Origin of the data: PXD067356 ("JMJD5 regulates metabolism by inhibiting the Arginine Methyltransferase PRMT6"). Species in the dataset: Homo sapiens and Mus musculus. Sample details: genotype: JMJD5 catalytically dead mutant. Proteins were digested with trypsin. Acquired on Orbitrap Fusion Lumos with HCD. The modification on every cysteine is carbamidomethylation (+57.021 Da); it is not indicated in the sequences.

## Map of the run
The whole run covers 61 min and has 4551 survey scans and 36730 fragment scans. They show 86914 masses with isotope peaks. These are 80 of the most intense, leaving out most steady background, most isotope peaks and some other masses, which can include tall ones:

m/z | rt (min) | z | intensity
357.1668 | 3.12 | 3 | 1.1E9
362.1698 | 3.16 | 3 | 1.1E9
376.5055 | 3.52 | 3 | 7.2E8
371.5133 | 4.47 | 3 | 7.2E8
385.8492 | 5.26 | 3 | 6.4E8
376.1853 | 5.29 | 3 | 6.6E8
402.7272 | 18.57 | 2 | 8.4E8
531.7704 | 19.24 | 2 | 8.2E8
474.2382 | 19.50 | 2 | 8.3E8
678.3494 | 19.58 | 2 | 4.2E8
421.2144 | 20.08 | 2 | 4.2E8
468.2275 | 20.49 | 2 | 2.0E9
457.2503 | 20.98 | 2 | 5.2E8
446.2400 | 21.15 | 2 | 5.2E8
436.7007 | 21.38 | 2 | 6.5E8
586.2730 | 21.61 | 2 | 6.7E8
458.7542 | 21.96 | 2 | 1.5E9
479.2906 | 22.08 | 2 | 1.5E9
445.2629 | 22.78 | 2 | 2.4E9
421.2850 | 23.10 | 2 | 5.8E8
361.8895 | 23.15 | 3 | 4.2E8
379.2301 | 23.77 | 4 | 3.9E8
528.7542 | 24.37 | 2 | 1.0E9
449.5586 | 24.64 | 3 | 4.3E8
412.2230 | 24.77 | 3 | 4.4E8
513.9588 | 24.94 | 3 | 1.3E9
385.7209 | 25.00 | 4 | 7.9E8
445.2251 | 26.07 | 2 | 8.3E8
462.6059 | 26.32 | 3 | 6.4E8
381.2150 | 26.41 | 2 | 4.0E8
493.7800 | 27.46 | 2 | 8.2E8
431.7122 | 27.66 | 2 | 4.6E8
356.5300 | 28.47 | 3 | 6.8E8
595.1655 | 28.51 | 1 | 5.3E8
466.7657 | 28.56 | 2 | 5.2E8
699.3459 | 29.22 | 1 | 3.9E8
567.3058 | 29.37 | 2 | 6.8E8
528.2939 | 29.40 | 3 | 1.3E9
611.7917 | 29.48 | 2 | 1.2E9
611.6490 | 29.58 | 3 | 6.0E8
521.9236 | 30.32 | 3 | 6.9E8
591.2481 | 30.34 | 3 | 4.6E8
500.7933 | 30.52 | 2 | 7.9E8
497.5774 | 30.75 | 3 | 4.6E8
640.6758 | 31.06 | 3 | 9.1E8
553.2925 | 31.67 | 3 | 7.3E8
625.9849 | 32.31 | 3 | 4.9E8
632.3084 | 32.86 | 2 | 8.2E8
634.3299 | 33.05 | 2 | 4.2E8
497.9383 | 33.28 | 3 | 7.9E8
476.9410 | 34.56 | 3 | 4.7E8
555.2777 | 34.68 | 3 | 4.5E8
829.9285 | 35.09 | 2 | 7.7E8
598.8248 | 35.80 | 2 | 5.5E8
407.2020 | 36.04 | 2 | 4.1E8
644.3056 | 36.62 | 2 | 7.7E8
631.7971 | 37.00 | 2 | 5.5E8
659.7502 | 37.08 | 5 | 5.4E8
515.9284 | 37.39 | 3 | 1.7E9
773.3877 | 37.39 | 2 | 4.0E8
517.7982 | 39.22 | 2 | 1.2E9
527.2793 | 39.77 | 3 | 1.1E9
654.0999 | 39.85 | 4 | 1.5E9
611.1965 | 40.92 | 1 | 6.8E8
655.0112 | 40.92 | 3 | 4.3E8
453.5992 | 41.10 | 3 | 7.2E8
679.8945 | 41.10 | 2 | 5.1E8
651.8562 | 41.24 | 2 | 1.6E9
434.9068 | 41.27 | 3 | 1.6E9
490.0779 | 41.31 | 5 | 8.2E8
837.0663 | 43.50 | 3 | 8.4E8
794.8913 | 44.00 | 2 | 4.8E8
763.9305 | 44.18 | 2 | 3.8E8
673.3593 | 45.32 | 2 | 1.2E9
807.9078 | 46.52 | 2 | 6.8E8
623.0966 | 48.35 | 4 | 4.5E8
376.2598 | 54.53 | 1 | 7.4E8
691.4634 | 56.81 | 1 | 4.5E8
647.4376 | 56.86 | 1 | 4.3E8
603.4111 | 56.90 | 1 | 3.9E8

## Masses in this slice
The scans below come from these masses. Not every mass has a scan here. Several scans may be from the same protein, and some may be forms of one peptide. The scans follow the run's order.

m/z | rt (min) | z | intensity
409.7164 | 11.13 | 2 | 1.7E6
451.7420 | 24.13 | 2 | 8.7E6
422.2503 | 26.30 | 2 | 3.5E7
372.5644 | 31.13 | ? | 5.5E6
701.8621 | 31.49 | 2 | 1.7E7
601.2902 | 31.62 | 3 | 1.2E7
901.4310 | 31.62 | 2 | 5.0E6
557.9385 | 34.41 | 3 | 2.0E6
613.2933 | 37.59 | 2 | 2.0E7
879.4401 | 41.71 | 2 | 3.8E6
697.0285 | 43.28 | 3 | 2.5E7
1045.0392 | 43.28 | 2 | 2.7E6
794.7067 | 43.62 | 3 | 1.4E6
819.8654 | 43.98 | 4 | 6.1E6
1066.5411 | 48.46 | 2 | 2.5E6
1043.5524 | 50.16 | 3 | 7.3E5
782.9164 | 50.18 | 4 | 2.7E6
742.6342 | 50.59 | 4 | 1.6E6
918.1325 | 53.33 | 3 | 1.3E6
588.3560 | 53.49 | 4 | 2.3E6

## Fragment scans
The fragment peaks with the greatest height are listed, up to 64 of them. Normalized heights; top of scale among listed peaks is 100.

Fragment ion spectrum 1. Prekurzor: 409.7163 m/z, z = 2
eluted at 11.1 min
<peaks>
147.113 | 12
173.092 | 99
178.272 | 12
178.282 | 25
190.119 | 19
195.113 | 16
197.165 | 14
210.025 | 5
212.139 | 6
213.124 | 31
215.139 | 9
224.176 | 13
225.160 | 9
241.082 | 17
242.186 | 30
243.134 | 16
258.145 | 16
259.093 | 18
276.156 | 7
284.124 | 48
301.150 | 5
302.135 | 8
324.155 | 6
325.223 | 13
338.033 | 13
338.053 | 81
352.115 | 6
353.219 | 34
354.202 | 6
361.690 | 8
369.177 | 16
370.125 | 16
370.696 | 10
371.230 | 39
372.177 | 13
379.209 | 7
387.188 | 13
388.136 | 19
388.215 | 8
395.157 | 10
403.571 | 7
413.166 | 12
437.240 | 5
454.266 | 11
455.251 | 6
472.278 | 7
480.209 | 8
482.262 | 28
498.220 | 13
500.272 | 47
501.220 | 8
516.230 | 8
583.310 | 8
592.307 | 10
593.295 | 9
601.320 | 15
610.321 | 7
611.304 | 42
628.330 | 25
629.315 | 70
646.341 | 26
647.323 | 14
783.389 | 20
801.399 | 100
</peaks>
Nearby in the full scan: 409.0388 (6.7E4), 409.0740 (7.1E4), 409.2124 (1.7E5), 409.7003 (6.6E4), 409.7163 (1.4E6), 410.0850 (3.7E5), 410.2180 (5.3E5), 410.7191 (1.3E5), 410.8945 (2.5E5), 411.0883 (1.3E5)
Best candidate: no peptide assigned

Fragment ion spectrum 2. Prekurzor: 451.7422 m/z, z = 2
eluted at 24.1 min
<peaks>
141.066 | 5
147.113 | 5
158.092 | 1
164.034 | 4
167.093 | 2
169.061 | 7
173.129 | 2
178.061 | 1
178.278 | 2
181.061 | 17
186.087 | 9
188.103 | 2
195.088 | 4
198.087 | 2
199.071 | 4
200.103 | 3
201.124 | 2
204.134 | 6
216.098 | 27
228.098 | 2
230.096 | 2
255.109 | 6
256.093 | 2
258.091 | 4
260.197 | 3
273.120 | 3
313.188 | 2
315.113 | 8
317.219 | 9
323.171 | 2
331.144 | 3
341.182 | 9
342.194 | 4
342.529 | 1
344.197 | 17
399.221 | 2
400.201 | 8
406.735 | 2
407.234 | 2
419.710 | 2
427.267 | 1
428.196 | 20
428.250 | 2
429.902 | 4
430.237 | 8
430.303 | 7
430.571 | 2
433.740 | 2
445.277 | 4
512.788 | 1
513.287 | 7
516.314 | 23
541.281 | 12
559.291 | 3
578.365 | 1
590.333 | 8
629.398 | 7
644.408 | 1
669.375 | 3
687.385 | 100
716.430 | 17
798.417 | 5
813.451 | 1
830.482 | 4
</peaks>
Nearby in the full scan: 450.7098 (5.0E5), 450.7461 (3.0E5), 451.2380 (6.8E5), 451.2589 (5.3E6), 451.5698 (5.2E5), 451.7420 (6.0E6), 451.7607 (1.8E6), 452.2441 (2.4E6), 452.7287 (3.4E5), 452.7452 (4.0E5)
Best candidate: SQPCGLLK
ID confidence: high
Alternative assignments: none
Ion assignments: {"y1": 147.113, "y2": 260.197, "y4": 430.303, "y5": 590.333, "y6": 687.385, "y6++": 344.197, "b2": 216.098, "y7-NH3": 798.417, "b2-H2O": 198.087, "b2-NH3": 199.071, "a2": 188.103, "PC-CO internal": 230.096, "PC internal": 258.091, "PCG internal": 315.113, "CGL internal": 331.144, "PCGL internal": 428.196, "PCGLL internal": 541.281}

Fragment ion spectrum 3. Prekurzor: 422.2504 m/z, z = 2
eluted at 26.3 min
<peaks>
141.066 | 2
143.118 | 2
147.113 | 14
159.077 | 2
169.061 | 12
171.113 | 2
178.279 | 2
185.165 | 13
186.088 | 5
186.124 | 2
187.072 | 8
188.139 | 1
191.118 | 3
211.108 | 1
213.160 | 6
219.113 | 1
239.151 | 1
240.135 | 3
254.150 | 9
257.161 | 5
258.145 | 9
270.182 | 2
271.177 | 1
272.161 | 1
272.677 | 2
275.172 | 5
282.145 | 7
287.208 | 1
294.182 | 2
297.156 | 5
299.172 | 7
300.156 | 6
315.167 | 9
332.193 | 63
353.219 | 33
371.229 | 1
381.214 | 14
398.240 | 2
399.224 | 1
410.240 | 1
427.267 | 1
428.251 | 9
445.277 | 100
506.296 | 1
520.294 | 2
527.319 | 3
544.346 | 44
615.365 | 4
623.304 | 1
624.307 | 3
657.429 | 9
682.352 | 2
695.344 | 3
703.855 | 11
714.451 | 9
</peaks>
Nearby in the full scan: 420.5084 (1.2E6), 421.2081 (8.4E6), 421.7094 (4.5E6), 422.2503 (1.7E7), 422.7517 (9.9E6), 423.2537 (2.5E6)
Best candidate: EGLVLGQK
ID confidence: high
Alternative assignments: none
Ion assignments: {"y1": 147.113, "y2": 275.172, "y3": 332.193, "y4": 445.277, "y5": 544.346, "y5++": 272.677, "y6": 657.429, "y7": 714.451, "b2": 187.072, "b3": 300.156, "b4": 399.224, "y2-H2O": 257.161, "y2-NH3": 258.145, "y3-NH3": 315.167, "y4-H2O": 427.267, "y4-NH3": 428.251, "y5-NH3": 527.319, "b2-H2O": 169.061, "b3-H2O": 282.145, "b4-H2O": 381.214, "a2": 159.077, "a3": 272.161, "a4": 371.229, "GL-CO internal": 143.118, "GL internal": 171.113, "LV-CO internal": 185.165, "GQ internal": 186.088, "LV internal": 213.160, "GLV internal": 270.182, "LGQ internal": 299.172, "VLGQ internal": 398.240}

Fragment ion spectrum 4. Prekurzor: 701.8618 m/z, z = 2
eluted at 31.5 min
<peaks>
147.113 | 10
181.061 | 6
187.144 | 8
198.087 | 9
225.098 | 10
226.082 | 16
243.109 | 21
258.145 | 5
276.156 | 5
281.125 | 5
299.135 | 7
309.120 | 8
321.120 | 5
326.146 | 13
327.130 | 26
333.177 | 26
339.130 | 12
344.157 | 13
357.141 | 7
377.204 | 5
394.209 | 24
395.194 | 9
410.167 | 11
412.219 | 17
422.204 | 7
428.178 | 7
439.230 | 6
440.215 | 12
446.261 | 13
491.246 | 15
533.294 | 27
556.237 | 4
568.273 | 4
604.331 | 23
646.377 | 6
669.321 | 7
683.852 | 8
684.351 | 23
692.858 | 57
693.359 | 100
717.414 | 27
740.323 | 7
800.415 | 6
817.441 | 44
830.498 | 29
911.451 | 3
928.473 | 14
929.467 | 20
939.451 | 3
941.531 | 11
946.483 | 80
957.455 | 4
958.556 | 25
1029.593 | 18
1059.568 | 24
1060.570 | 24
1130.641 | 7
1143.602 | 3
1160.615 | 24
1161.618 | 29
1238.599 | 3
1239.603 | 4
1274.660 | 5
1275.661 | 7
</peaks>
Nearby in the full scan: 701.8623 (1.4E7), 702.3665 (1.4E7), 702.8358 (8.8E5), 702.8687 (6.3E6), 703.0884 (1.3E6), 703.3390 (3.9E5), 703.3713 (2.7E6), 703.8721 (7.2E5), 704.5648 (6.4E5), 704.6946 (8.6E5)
Best candidate: QNTIENGLSLGEK
ID confidence: high
Alternative assignments: none
Ion assignments: {"y1": 147.113, "y2": 276.156, "y3": 333.177, "y4": 446.261, "y5": 533.294, "y6": 646.377, "y8": 817.441, "y9": 946.483, "y10": 1059.568, "y11": 1160.615, "y12": 1274.660, "b2": 243.109, "b3": 344.157, "y2-H2O": 258.145, "y8-NH3": 800.415, "y9-H2O": 928.473, "y9-NH3": 929.467, "b2-H2O": 225.098, "b2-NH3": 226.082, "b3-H2O": 326.146, "b3-NH3": 327.130, "b4-H2O": 439.230, "b4-NH3": 440.215, "b5-H2O": 568.273, "b7-NH3": 740.323, "b9-H2O": 939.451, "b12-H2O": 1238.599, "parent-H2O++": 692.858, "y10 M+1": 1060.570, "y11 M+1": 1161.618, "b12-H2O M+1": 1239.603, "y12 M+1": 1275.661}
Probably co-isolated: EGSTAQLIINTEK [z=2] - y3 377.204, y4 491.246, y5 604.331, y6 717.414, y7 830.498, y8 958.556, y9 1029.593, y10 1130.641

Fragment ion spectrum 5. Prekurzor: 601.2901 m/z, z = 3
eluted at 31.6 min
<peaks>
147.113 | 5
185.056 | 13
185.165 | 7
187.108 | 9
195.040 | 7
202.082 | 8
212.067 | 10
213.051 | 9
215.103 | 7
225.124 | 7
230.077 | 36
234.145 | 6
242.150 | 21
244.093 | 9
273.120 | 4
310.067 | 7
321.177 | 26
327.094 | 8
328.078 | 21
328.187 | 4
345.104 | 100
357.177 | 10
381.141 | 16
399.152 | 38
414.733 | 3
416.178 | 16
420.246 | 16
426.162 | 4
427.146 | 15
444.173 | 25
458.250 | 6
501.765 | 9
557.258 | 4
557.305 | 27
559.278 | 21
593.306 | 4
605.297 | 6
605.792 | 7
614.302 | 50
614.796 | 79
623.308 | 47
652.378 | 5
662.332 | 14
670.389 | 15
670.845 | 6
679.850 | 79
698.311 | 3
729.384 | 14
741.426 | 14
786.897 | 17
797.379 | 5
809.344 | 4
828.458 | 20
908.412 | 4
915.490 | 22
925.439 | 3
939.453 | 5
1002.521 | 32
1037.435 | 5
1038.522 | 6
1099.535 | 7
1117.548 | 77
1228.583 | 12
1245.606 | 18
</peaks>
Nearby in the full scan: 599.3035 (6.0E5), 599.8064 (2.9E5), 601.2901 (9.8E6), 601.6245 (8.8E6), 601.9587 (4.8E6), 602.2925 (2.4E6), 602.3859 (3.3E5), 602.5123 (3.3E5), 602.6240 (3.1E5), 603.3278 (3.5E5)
Best candidate: DNDVIQDSSSALHVSSK
ID confidence: high
Alternative assignments: none
Ion assignments: {"y1": 147.113, "y2": 234.145, "y3": 321.177, "y4": 420.246, "y5": 557.305, "y6": 670.389, "y7": 741.426, "y8": 828.458, "y8++": 414.733, "y9": 915.490, "y9++": 458.250, "y10": 1002.521, "y10++": 501.765, "y11": 1117.548, "y11++": 559.278, "y12": 1245.606, "y12++": 623.308, "y13++": 679.850, "y14++": 729.384, "y15++": 786.897, "b2": 230.077, "b3": 345.104, "b4": 444.173, "b5": 557.258, "y6-H2O": 652.378, "y11-H2O": 1099.535, "y12-NH3": 1228.583, "y12-H2O++": 614.302, "y12-NH3++": 614.796, "y13-H2O++": 670.845, "b2-H2O": 212.067, "b2-NH3": 213.051, "b3-H2O": 327.094, "b3-NH3": 328.078, "b4-H2O": 426.162, "b4-NH3": 427.146, "a2": 202.082, "a4": 416.178, "VS internal": 187.108, "DV internal": 215.103, "IQ internal": 242.150, "QD internal": 244.093, "DVI internal": 328.187, "IQD internal": 357.177}

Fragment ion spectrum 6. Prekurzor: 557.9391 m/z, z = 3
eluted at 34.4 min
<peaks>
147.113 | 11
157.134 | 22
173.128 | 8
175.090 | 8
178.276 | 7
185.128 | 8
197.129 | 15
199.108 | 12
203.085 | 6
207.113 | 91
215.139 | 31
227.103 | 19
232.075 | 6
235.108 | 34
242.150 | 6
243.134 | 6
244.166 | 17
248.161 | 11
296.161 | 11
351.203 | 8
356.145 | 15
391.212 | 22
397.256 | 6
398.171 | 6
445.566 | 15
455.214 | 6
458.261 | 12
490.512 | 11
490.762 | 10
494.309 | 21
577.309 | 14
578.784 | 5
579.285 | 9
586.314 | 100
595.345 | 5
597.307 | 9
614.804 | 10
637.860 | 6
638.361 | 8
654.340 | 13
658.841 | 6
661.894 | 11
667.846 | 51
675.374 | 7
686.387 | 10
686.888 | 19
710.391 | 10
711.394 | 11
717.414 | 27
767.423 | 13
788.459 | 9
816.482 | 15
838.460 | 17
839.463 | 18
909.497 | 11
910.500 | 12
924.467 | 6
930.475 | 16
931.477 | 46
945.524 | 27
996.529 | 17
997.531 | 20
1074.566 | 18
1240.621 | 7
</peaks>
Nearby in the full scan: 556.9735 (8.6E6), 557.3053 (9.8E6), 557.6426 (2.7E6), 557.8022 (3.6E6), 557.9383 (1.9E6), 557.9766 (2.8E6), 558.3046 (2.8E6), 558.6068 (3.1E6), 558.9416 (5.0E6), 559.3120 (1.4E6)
Best candidate: EIAMACSAALCPHLK
ID confidence: high
Alternative assignments: none
Ion assignments: {"y1": 147.113, "y3": 397.256, "y4": 494.309, "y5": 654.340, "y6": 767.423, "y7": 838.460, "y8": 909.497, "y9": 996.529, "y10++": 578.784, "b2": 243.134, "b3-H2O": 296.161, "a2": 215.139, "y7 M+1": 839.463, "y8 M+1": 910.500, "y9 M+1": 997.531}

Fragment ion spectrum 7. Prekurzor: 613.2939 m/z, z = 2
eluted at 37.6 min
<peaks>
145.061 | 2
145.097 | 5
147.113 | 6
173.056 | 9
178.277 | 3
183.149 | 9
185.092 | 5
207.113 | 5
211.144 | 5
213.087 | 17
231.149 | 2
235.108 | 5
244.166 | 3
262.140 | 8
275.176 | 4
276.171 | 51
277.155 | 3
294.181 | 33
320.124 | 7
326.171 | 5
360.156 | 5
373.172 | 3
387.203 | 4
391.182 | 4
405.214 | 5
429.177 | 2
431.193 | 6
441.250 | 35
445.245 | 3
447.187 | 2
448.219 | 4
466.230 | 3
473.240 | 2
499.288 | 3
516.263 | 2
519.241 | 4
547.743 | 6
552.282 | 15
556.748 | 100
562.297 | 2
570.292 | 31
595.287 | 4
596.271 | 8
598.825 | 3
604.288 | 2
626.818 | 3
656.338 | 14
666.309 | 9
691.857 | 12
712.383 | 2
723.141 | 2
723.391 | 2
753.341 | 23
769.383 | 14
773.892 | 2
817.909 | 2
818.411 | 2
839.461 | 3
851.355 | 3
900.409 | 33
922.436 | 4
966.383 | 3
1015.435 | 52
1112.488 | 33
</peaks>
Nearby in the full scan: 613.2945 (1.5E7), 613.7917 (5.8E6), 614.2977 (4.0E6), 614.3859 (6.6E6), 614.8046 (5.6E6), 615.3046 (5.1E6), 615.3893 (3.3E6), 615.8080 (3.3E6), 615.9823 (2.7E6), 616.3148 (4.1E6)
Best candidate: LPDFSFQEDK
ID confidence: fairly high
Alternative assignments: none
Ion assignments: {"y1": 147.113, "y2": 262.140, "y3": 391.182, "y4": 519.241, "y5": 666.309, "y6": 753.341, "y7": 900.409, "y8": 1015.435, "y9": 1112.488, "y9++": 556.748, "b2": 211.144, "b3": 326.171, "b4": 473.240, "y3-H2O": 373.172, "y9-H2O++": 547.743, "a2": 183.149, "a4": 445.245, "parent-H2O++": 604.288, "PD-CO internal": 185.092, "FS-CO internal": 207.113, "PD internal": 213.087, "FS internal": 235.108, "PDF internal": 360.156, "PDFS internal": 447.187}

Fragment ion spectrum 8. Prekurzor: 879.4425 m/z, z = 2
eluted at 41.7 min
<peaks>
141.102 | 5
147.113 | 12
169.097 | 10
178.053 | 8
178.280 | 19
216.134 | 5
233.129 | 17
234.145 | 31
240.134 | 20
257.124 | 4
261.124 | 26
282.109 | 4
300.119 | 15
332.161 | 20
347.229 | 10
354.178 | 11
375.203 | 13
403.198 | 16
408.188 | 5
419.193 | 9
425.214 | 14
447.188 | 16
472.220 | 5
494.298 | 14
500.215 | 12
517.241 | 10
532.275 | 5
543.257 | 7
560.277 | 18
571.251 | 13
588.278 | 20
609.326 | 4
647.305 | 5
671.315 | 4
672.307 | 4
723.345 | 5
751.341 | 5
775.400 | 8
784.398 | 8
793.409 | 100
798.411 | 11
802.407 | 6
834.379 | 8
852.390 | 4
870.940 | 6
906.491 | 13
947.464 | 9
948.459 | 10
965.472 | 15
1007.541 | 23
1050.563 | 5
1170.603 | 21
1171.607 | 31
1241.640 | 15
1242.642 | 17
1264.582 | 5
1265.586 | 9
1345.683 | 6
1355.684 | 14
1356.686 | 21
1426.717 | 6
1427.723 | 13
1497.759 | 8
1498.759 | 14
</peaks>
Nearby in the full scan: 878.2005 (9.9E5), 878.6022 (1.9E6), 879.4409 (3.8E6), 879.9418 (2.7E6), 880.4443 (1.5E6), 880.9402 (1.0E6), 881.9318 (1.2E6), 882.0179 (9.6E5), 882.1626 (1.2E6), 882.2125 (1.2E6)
Best candidate: YPAANAYTIPSDFISK
ID confidence: high
Alternative assignments: none
Ion assignments: {"y1": 147.113, "y2": 234.145, "y3": 347.229, "y4": 494.298, "y5": 609.326, "y7": 793.409, "y8": 906.491, "y9": 1007.541, "y10": 1170.603, "y11": 1241.640, "y12": 1355.684, "y13": 1426.717, "y14": 1497.759, "b2": 261.124, "b3": 332.161, "b4": 403.198, "b5": 517.241, "b6": 588.278, "b7": 751.341, "b8": 852.390, "b9": 965.472, "b12": 1264.582, "y2-H2O": 216.134, "y7-H2O": 775.400, "b5-NH3": 500.215, "b6-NH3": 571.251, "b8-H2O": 834.379, "b9-H2O": 947.464, "a2": 233.129, "a4": 375.203, "a7": 723.345, "PA-CO internal": 141.102, "PA internal": 169.097, "PAA internal": 240.134, "AAN internal": 257.124, "PSD-H2O internal": 282.109, "PSD internal": 300.119, "PAAN internal": 354.178, "PAANA internal": 425.214, "PSDF internal": 447.188, "PSDFIS internal": 647.305, "b9-H2O M+1": 948.459, "y11 M+1": 1242.642, "y12 M+1": 1356.686, "y14 M+1": 1498.759}

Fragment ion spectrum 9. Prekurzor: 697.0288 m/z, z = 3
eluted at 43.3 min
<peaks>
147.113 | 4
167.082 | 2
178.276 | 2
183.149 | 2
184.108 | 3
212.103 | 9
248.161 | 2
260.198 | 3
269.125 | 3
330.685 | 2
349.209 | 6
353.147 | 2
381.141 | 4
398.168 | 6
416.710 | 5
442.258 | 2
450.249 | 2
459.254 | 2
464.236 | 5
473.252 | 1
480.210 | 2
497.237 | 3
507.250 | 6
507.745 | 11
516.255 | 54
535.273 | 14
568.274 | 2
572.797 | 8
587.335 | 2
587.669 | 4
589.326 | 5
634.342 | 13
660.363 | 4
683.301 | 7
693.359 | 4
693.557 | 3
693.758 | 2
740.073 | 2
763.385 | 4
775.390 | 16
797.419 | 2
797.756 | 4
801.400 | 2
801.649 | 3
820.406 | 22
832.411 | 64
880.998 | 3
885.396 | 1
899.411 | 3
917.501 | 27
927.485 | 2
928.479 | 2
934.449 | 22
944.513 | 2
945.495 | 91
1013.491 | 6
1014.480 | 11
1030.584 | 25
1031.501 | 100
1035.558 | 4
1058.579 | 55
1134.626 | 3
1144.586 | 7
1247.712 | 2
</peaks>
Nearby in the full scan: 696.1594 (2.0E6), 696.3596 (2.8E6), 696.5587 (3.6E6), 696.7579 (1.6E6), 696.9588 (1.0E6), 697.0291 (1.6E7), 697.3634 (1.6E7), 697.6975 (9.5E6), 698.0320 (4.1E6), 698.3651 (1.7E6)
Best candidate: RVWFADGILPNGEVADTTK
ID confidence: high
Alternative assignments: none
Ion assignments: {"y1": 147.113, "y2": 248.161, "y3": 349.209, "y4": 464.236, "y5": 535.273, "y6": 634.342, "y7": 763.385, "y8": 820.406, "y9": 934.449, "y10": 1031.501, "y10++": 516.255, "y11": 1144.586, "y11++": 572.797, "b3": 442.258, "b4": 589.326, "b5": 660.363, "b5++": 330.685, "b6": 775.390, "b7": 832.411, "b7++": 416.710, "b8": 945.495, "b8++": 473.252, "b9": 1058.579, "y10-H2O": 1013.491, "y10-NH3": 1014.480, "y10-H2O++": 507.250, "y10-NH3++": 507.745, "b8-H2O": 927.485, "a8": 917.501, "a9": 1030.584, "PN-CO internal": 184.108, "PN internal": 212.103, "PNG internal": 269.125, "PNGE internal": 398.168, "PNGEV internal": 497.237, "PNGEVA internal": 568.274}

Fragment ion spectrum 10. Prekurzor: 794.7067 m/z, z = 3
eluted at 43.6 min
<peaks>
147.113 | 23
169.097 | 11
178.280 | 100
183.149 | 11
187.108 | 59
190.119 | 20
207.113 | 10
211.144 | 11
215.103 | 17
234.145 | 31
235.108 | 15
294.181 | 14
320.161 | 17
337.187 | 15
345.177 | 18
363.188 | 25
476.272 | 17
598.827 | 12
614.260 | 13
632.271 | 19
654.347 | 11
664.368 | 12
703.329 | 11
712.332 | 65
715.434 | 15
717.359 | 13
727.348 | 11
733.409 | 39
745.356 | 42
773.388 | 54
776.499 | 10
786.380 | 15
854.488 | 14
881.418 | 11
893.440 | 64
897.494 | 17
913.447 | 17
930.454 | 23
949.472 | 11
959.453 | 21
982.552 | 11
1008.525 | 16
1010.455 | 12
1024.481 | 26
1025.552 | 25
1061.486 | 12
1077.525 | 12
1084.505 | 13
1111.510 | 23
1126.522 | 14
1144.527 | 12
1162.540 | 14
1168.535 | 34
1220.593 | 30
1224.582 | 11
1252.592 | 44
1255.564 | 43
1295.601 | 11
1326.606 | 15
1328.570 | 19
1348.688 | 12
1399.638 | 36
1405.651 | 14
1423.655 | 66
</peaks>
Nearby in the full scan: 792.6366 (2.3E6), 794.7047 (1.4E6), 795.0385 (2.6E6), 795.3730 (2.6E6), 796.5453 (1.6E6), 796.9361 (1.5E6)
Best candidate: DVPSSLSCLPASGSMCGSLIESK
ID confidence: high
Alternative assignments: none
Ion assignments: {"y1": 147.113, "y2": 234.145, "y3": 363.188, "y4": 476.272, "y7": 733.409, "y8": 893.440, "y9": 1024.481, "y10": 1111.510, "y11": 1168.535, "y12": 1255.564, "y13": 1326.606, "y14": 1423.655, "y14++": 712.332, "y21++": 1084.505, "b2": 215.103, "b9": 959.453, "y3-H2O": 345.177, "y14-H2O": 1405.651, "y14-H2O++": 703.329, "a2": 187.108, "PA internal": 169.097, "LP-CO internal": 183.149, "LP internal": 211.144, "PSSLSC internal": 632.271}

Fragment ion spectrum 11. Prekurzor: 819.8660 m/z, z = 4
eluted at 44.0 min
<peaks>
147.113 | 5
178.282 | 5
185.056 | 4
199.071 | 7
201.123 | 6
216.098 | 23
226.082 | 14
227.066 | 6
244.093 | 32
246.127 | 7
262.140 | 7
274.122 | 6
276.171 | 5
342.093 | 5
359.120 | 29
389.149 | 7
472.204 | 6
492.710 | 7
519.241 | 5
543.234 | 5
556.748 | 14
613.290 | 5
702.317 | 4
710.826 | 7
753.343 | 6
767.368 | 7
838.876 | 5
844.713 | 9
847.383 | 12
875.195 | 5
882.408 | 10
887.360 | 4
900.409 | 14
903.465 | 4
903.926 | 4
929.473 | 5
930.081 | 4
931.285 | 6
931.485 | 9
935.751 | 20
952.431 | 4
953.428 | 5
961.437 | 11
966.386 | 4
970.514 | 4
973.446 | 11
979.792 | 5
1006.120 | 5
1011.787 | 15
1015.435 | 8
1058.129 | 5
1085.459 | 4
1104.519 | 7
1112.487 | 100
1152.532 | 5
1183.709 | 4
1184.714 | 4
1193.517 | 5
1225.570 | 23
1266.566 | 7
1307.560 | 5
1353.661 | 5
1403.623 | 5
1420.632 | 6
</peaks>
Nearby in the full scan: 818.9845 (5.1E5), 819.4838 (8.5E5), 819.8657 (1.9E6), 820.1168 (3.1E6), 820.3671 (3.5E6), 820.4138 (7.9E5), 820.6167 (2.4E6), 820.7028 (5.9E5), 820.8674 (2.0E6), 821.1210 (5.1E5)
Against scan 7, the neutral mass is about 2050.86 Da heavier. The peaks in common include that scan's y1, y2, y4, y6, y7, y8, y9 and y9++.
Best candidate: NEDLCLNDSNSRDENFKLPDFSFQEDK
ID confidence: high
Alternative assignments: none
Ion assignments: {"y1": 147.113, "y2": 262.140, "y4": 519.241, "y6": 753.343, "y7": 900.409, "y8": 1015.435, "y9": 1112.487, "y9++": 556.748, "y10": 1225.570, "y10++": 613.290, "y11": 1353.661, "y21++": 1266.566, "y21+++": 844.713, "y22+++": 882.408, "y23+++": 935.751, "y24+++": 973.446, "y25+++": 1011.787, "b2": 244.093, "b3": 359.120, "b4": 472.204, "b2-H2O": 226.082, "b2-NH3": 227.066, "b3-NH3": 342.093, "a2": 216.098, "LC-CO internal": 246.127, "LC internal": 274.122, "FK internal": 276.171, "DLC internal": 389.149}

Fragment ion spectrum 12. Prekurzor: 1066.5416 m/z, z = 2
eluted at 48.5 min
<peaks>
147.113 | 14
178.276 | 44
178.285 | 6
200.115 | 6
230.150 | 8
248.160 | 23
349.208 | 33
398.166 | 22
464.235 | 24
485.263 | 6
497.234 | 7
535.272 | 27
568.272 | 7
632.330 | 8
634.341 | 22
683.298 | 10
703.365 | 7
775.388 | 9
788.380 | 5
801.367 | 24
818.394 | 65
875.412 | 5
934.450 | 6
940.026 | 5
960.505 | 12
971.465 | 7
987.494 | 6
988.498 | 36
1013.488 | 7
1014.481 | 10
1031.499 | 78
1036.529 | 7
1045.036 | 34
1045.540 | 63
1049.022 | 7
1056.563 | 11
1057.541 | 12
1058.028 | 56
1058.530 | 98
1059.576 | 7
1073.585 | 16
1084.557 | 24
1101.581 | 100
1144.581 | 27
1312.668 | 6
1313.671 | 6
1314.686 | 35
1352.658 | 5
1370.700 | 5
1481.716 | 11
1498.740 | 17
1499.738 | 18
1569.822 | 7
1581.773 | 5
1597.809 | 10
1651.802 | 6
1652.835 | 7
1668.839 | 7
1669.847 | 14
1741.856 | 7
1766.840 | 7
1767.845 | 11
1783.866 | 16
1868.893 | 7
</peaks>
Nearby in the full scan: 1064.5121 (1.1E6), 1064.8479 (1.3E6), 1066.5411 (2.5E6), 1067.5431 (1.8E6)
Against scan 9, the neutral mass is about 43.00 Da heavier. The peaks in common include that scan's y2, y3, y4, y5, y6, y9, y10 and y11. Shifted by that mass: scan 9's b3 to 485.263, b4 to 632.330, b5 to 703.365, b6 to 818.394, b7 to 875.412.
Best candidate: (carb)-RVWFADGILPNGEVADTTK
ID confidence: medium
Alternative assignments: none
Ion assignments: {"y1": 147.113, "y2": 248.160, "y3": 349.208, "y4": 464.235, "y5": 535.272, "y6": 634.341, "y9": 934.450, "y10": 1031.499, "y11": 1144.581, "y13": 1314.686, "b1": 200.115, "b3": 485.263, "b4": 632.330, "b5": 703.365, "b6": 818.394, "b7": 875.412, "b8": 988.498, "b9": 1101.581, "b11": 1312.668, "b13": 1498.740, "b14": 1597.809, "b15": 1668.839, "b16": 1783.866, "y2-H2O": 230.150, "y10-H2O": 1013.488, "y10-NH3": 1014.481, "b6-NH3": 801.367, "b8-NH3": 971.465, "b9-NH3": 1084.557, "b13-NH3": 1481.716, "b16-NH3": 1766.840, "a8": 960.505, "a9": 1073.585, "a14": 1569.822, "parent-H2O++": 1057.541, "parent-NH3++": 1058.028, "PNGE internal": 398.166, "PNGEV internal": 497.234, "PNGEVA internal": 568.272, "parent-NH3++ M+1": 1058.530, "b11 M+1": 1313.671, "b13 M+1": 1499.738, "b16-NH3 M+1": 1767.845}

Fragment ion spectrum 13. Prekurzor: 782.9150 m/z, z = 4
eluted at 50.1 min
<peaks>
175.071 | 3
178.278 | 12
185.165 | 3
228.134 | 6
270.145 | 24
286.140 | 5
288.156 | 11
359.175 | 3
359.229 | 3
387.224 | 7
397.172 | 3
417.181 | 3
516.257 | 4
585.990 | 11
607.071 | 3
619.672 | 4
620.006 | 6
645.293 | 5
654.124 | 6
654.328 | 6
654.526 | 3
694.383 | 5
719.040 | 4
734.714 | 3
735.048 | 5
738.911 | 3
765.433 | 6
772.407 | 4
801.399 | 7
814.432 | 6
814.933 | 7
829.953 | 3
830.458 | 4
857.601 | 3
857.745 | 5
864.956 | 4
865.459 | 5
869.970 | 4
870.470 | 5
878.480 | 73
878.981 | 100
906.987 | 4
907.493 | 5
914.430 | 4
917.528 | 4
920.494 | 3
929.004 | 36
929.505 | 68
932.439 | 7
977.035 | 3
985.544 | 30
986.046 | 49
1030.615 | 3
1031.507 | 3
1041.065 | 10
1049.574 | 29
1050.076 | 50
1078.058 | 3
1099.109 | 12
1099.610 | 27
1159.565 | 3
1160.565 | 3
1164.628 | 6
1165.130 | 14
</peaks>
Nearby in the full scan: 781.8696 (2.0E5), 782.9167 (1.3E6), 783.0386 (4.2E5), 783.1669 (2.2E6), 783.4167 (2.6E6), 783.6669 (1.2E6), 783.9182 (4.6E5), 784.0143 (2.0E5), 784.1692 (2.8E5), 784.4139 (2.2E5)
Best candidate: SSIVEDGLMVQITPETMNGLRLALREQK
ID confidence: fairly high
Alternative assignments: none
Ion assignments: {"y13++": 765.433, "y14++": 829.953, "y15++": 878.480, "y15+++": 585.990, "y16++": 929.004, "y16+++": 619.672, "y17++": 985.544, "y18++": 1049.574, "y19++": 1099.109, "y20++": 1164.628, "b2": 175.071, "b3": 288.156, "b4": 387.224, "b8": 801.399, "b9": 932.439, "b10": 1031.507, "b11": 1159.565, "y15-NH3++": 869.970, "y16-NH3++": 920.494, "y17-NH3++": 977.035, "y18-NH3++": 1041.065, "b3-H2O": 270.145, "b9-H2O": 914.430, "a4": 359.229, "DGL internal": 286.140, "MVQ internal": 359.175, "DGLM internal": 417.181, "y16+++ M+1": 620.006, "y14++ M+1": 830.458, "y15-NH3++ M+1": 870.470, "y15++ M+1": 878.981, "y16++ M+1": 929.505, "y17++ M+1": 986.046, "y18++ M+1": 1050.076, "y19++ M+1": 1099.610, "b11 M+1": 1160.565, "y20++ M+1": 1165.130}

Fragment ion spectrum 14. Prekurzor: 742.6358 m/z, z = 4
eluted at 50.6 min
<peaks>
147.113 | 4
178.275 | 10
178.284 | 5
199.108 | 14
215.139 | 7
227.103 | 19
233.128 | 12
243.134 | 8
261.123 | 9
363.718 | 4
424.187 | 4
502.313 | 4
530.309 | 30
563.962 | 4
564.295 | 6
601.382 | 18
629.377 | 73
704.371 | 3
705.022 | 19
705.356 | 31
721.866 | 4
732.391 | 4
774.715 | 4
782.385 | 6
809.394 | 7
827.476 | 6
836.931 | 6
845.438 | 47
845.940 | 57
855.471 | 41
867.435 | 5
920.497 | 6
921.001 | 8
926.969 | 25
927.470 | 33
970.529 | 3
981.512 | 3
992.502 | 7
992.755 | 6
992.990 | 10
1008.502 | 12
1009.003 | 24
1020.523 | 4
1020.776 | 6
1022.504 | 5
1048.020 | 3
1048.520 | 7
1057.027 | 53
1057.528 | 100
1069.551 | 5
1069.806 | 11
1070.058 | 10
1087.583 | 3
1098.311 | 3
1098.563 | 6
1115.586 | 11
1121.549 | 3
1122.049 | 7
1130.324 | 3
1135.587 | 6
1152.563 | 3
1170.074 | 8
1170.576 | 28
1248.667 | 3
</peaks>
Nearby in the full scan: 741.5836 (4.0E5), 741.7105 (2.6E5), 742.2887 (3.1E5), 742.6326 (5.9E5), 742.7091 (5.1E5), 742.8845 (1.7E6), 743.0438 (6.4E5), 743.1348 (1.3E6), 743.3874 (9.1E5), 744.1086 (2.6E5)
Best candidate: RLPYVPEPYYPESGWDRLRELFGK
ID confidence: fairly high
Alternative assignments: none
Ion assignments: {"y1": 147.113, "y12++": 732.391, "y14++": 845.438, "y14+++": 563.962, "y15++": 926.969, "y16++": 1008.502, "y17++": 1057.027, "y17+++": 705.022, "y18++": 1121.549, "y19++": 1170.074, "b4": 530.309, "b5": 629.377, "b6++": 363.718, "b7": 855.471, "b9": 1115.586, "y14-NH3++": 836.931, "y17-H2O++": 1048.020, "y17-NH3++": 1048.520, "b9-NH3": 1098.563, "a4": 502.313, "a5": 601.382, "a7": 827.476, "PE-CO internal": 199.108, "EL-CO internal": 215.139, "PE internal": 227.103, "PY-CO internal": 233.128, "EL internal": 243.134, "PY internal": 261.123, "PYY internal": 424.187, "y14+++ M+1": 564.295, "y17+++ M+1": 705.356, "y14++ M+1": 845.940, "y15++ M+1": 927.470, "y16++ M+1": 1009.003, "y17++ M+1": 1057.528, "y18++ M+1": 1122.049}

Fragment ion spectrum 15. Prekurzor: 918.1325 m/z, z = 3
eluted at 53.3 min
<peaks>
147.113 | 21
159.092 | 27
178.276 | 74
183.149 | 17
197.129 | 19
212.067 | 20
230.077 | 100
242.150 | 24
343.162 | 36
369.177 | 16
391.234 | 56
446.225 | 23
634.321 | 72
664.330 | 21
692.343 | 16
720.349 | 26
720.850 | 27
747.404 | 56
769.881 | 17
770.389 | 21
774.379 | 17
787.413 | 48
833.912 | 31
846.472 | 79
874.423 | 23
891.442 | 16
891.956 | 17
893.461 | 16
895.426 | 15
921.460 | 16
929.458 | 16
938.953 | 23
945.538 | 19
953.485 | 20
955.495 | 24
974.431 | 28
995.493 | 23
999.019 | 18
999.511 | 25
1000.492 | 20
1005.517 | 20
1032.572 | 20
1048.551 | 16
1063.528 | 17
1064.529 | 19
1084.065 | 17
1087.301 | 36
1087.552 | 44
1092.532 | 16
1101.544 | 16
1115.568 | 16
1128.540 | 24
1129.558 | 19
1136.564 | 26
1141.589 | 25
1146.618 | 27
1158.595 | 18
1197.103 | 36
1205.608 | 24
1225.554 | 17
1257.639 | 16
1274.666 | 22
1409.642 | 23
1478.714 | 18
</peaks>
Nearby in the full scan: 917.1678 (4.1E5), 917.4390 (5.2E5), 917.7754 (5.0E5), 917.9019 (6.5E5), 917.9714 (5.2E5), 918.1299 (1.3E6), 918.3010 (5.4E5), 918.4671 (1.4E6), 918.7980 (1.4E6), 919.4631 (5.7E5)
Best candidate: DNIQDAVTIHEEIQNSVVLGGEPFK
ID confidence: high
Alternative assignments: none
Ion assignments: {"y1": 147.113, "y3": 391.234, "y6": 634.321, "y7": 747.404, "y8": 846.472, "y9": 945.538, "y10": 1032.572, "y11": 1146.618, "y12": 1274.666, "y16++": 891.956, "y18++": 999.019, "y19++": 1048.551, "y20++": 1084.065, "y21++": 1141.589, "y22++": 1205.608, "b2": 230.077, "b3": 343.162, "b13": 1478.714, "y12-NH3": 1257.639, "y22-NH3++": 1197.103, "b2-H2O": 212.067, "b16-H2O++": 895.426, "IQ internal": 242.150}

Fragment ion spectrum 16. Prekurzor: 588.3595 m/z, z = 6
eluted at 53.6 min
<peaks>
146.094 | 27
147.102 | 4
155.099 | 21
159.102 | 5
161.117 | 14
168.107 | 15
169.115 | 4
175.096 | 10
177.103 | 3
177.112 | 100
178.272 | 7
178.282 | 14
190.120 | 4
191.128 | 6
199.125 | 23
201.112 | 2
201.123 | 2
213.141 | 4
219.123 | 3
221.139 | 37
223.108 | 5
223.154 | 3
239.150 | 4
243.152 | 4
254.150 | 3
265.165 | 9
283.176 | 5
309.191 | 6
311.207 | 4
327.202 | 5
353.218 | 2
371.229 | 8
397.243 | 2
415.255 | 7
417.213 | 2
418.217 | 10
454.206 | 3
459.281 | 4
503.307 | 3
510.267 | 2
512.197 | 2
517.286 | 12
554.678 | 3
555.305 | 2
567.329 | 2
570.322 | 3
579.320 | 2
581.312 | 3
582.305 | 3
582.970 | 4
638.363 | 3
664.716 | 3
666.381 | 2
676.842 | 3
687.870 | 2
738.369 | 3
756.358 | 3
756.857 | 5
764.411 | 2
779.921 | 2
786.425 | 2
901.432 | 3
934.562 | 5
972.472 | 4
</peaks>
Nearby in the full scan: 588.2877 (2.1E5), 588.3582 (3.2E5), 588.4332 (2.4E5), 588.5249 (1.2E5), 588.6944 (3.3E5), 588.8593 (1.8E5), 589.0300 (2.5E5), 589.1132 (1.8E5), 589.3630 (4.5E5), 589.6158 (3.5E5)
Best candidate: no reliable match

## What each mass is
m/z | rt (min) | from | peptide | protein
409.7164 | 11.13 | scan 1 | unknown | -
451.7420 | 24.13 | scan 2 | SQPCGLLK | ZFYVE16
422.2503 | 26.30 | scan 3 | EGLVLGQK | ZFYVE16
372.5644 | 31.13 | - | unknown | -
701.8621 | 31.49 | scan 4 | QNTIENGLSLGEK | ZFYVE16
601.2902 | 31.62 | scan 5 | DNDVIQDSSSALHVSSK | ZFYVE16
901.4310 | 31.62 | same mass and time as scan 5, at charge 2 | DNDVIQDSSSALHVSSK | ZFYVE16
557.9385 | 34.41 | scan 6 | EIAMACSAALCPHLK | ZFYVE16
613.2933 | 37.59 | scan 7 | LPDFSFQEDK | ZFYVE16
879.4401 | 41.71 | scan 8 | YPAANAYTIPSDFISK | STPG1
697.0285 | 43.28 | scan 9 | RVWFADGILPNGEVADTTK | ZFYVE16
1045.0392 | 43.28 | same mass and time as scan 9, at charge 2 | RVWFADGILPNGEVADTTK | ZFYVE16
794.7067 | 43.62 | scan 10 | DVPSSLSCLPASGSMCGSLIESK | ZFYVE16
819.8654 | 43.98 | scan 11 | NEDLCLNDSNSRDENFKLPDFSFQEDK | ZFYVE16
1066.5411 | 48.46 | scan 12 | (carb)-RVWFADGILPNGEVADTTK (uncertain) | ZFYVE16, if the peptide is right
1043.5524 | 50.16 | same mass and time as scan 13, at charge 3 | SSIVEDGLMVQITPETMNGLRLALREQK | ZFYVE16
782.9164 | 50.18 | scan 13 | SSIVEDGLMVQITPETMNGLRLALREQK | ZFYVE16
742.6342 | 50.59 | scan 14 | RLPYVPEPYYPESGWDRLRELFGK | TIMMDC1
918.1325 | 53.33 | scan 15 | DNIQDAVTIHEEIQNSVVLGGEPFK | ZFYVE16
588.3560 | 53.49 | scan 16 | unknown | -

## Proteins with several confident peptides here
- Scans 2, 3, 4, 5, 6, 7, 9, 10, 11, 13 and 15: 11 peptides of Zinc finger FYVE domain-containing protein 16 (ZFYVE16, Q7Z3T8). These scans cover residues 266-273, 309-335, 353-392, 405-429, 602-614, 733-740, 869-887, 1337-1364 and 1453-1467 of its 1539 residues. Scan 12 may belong here too.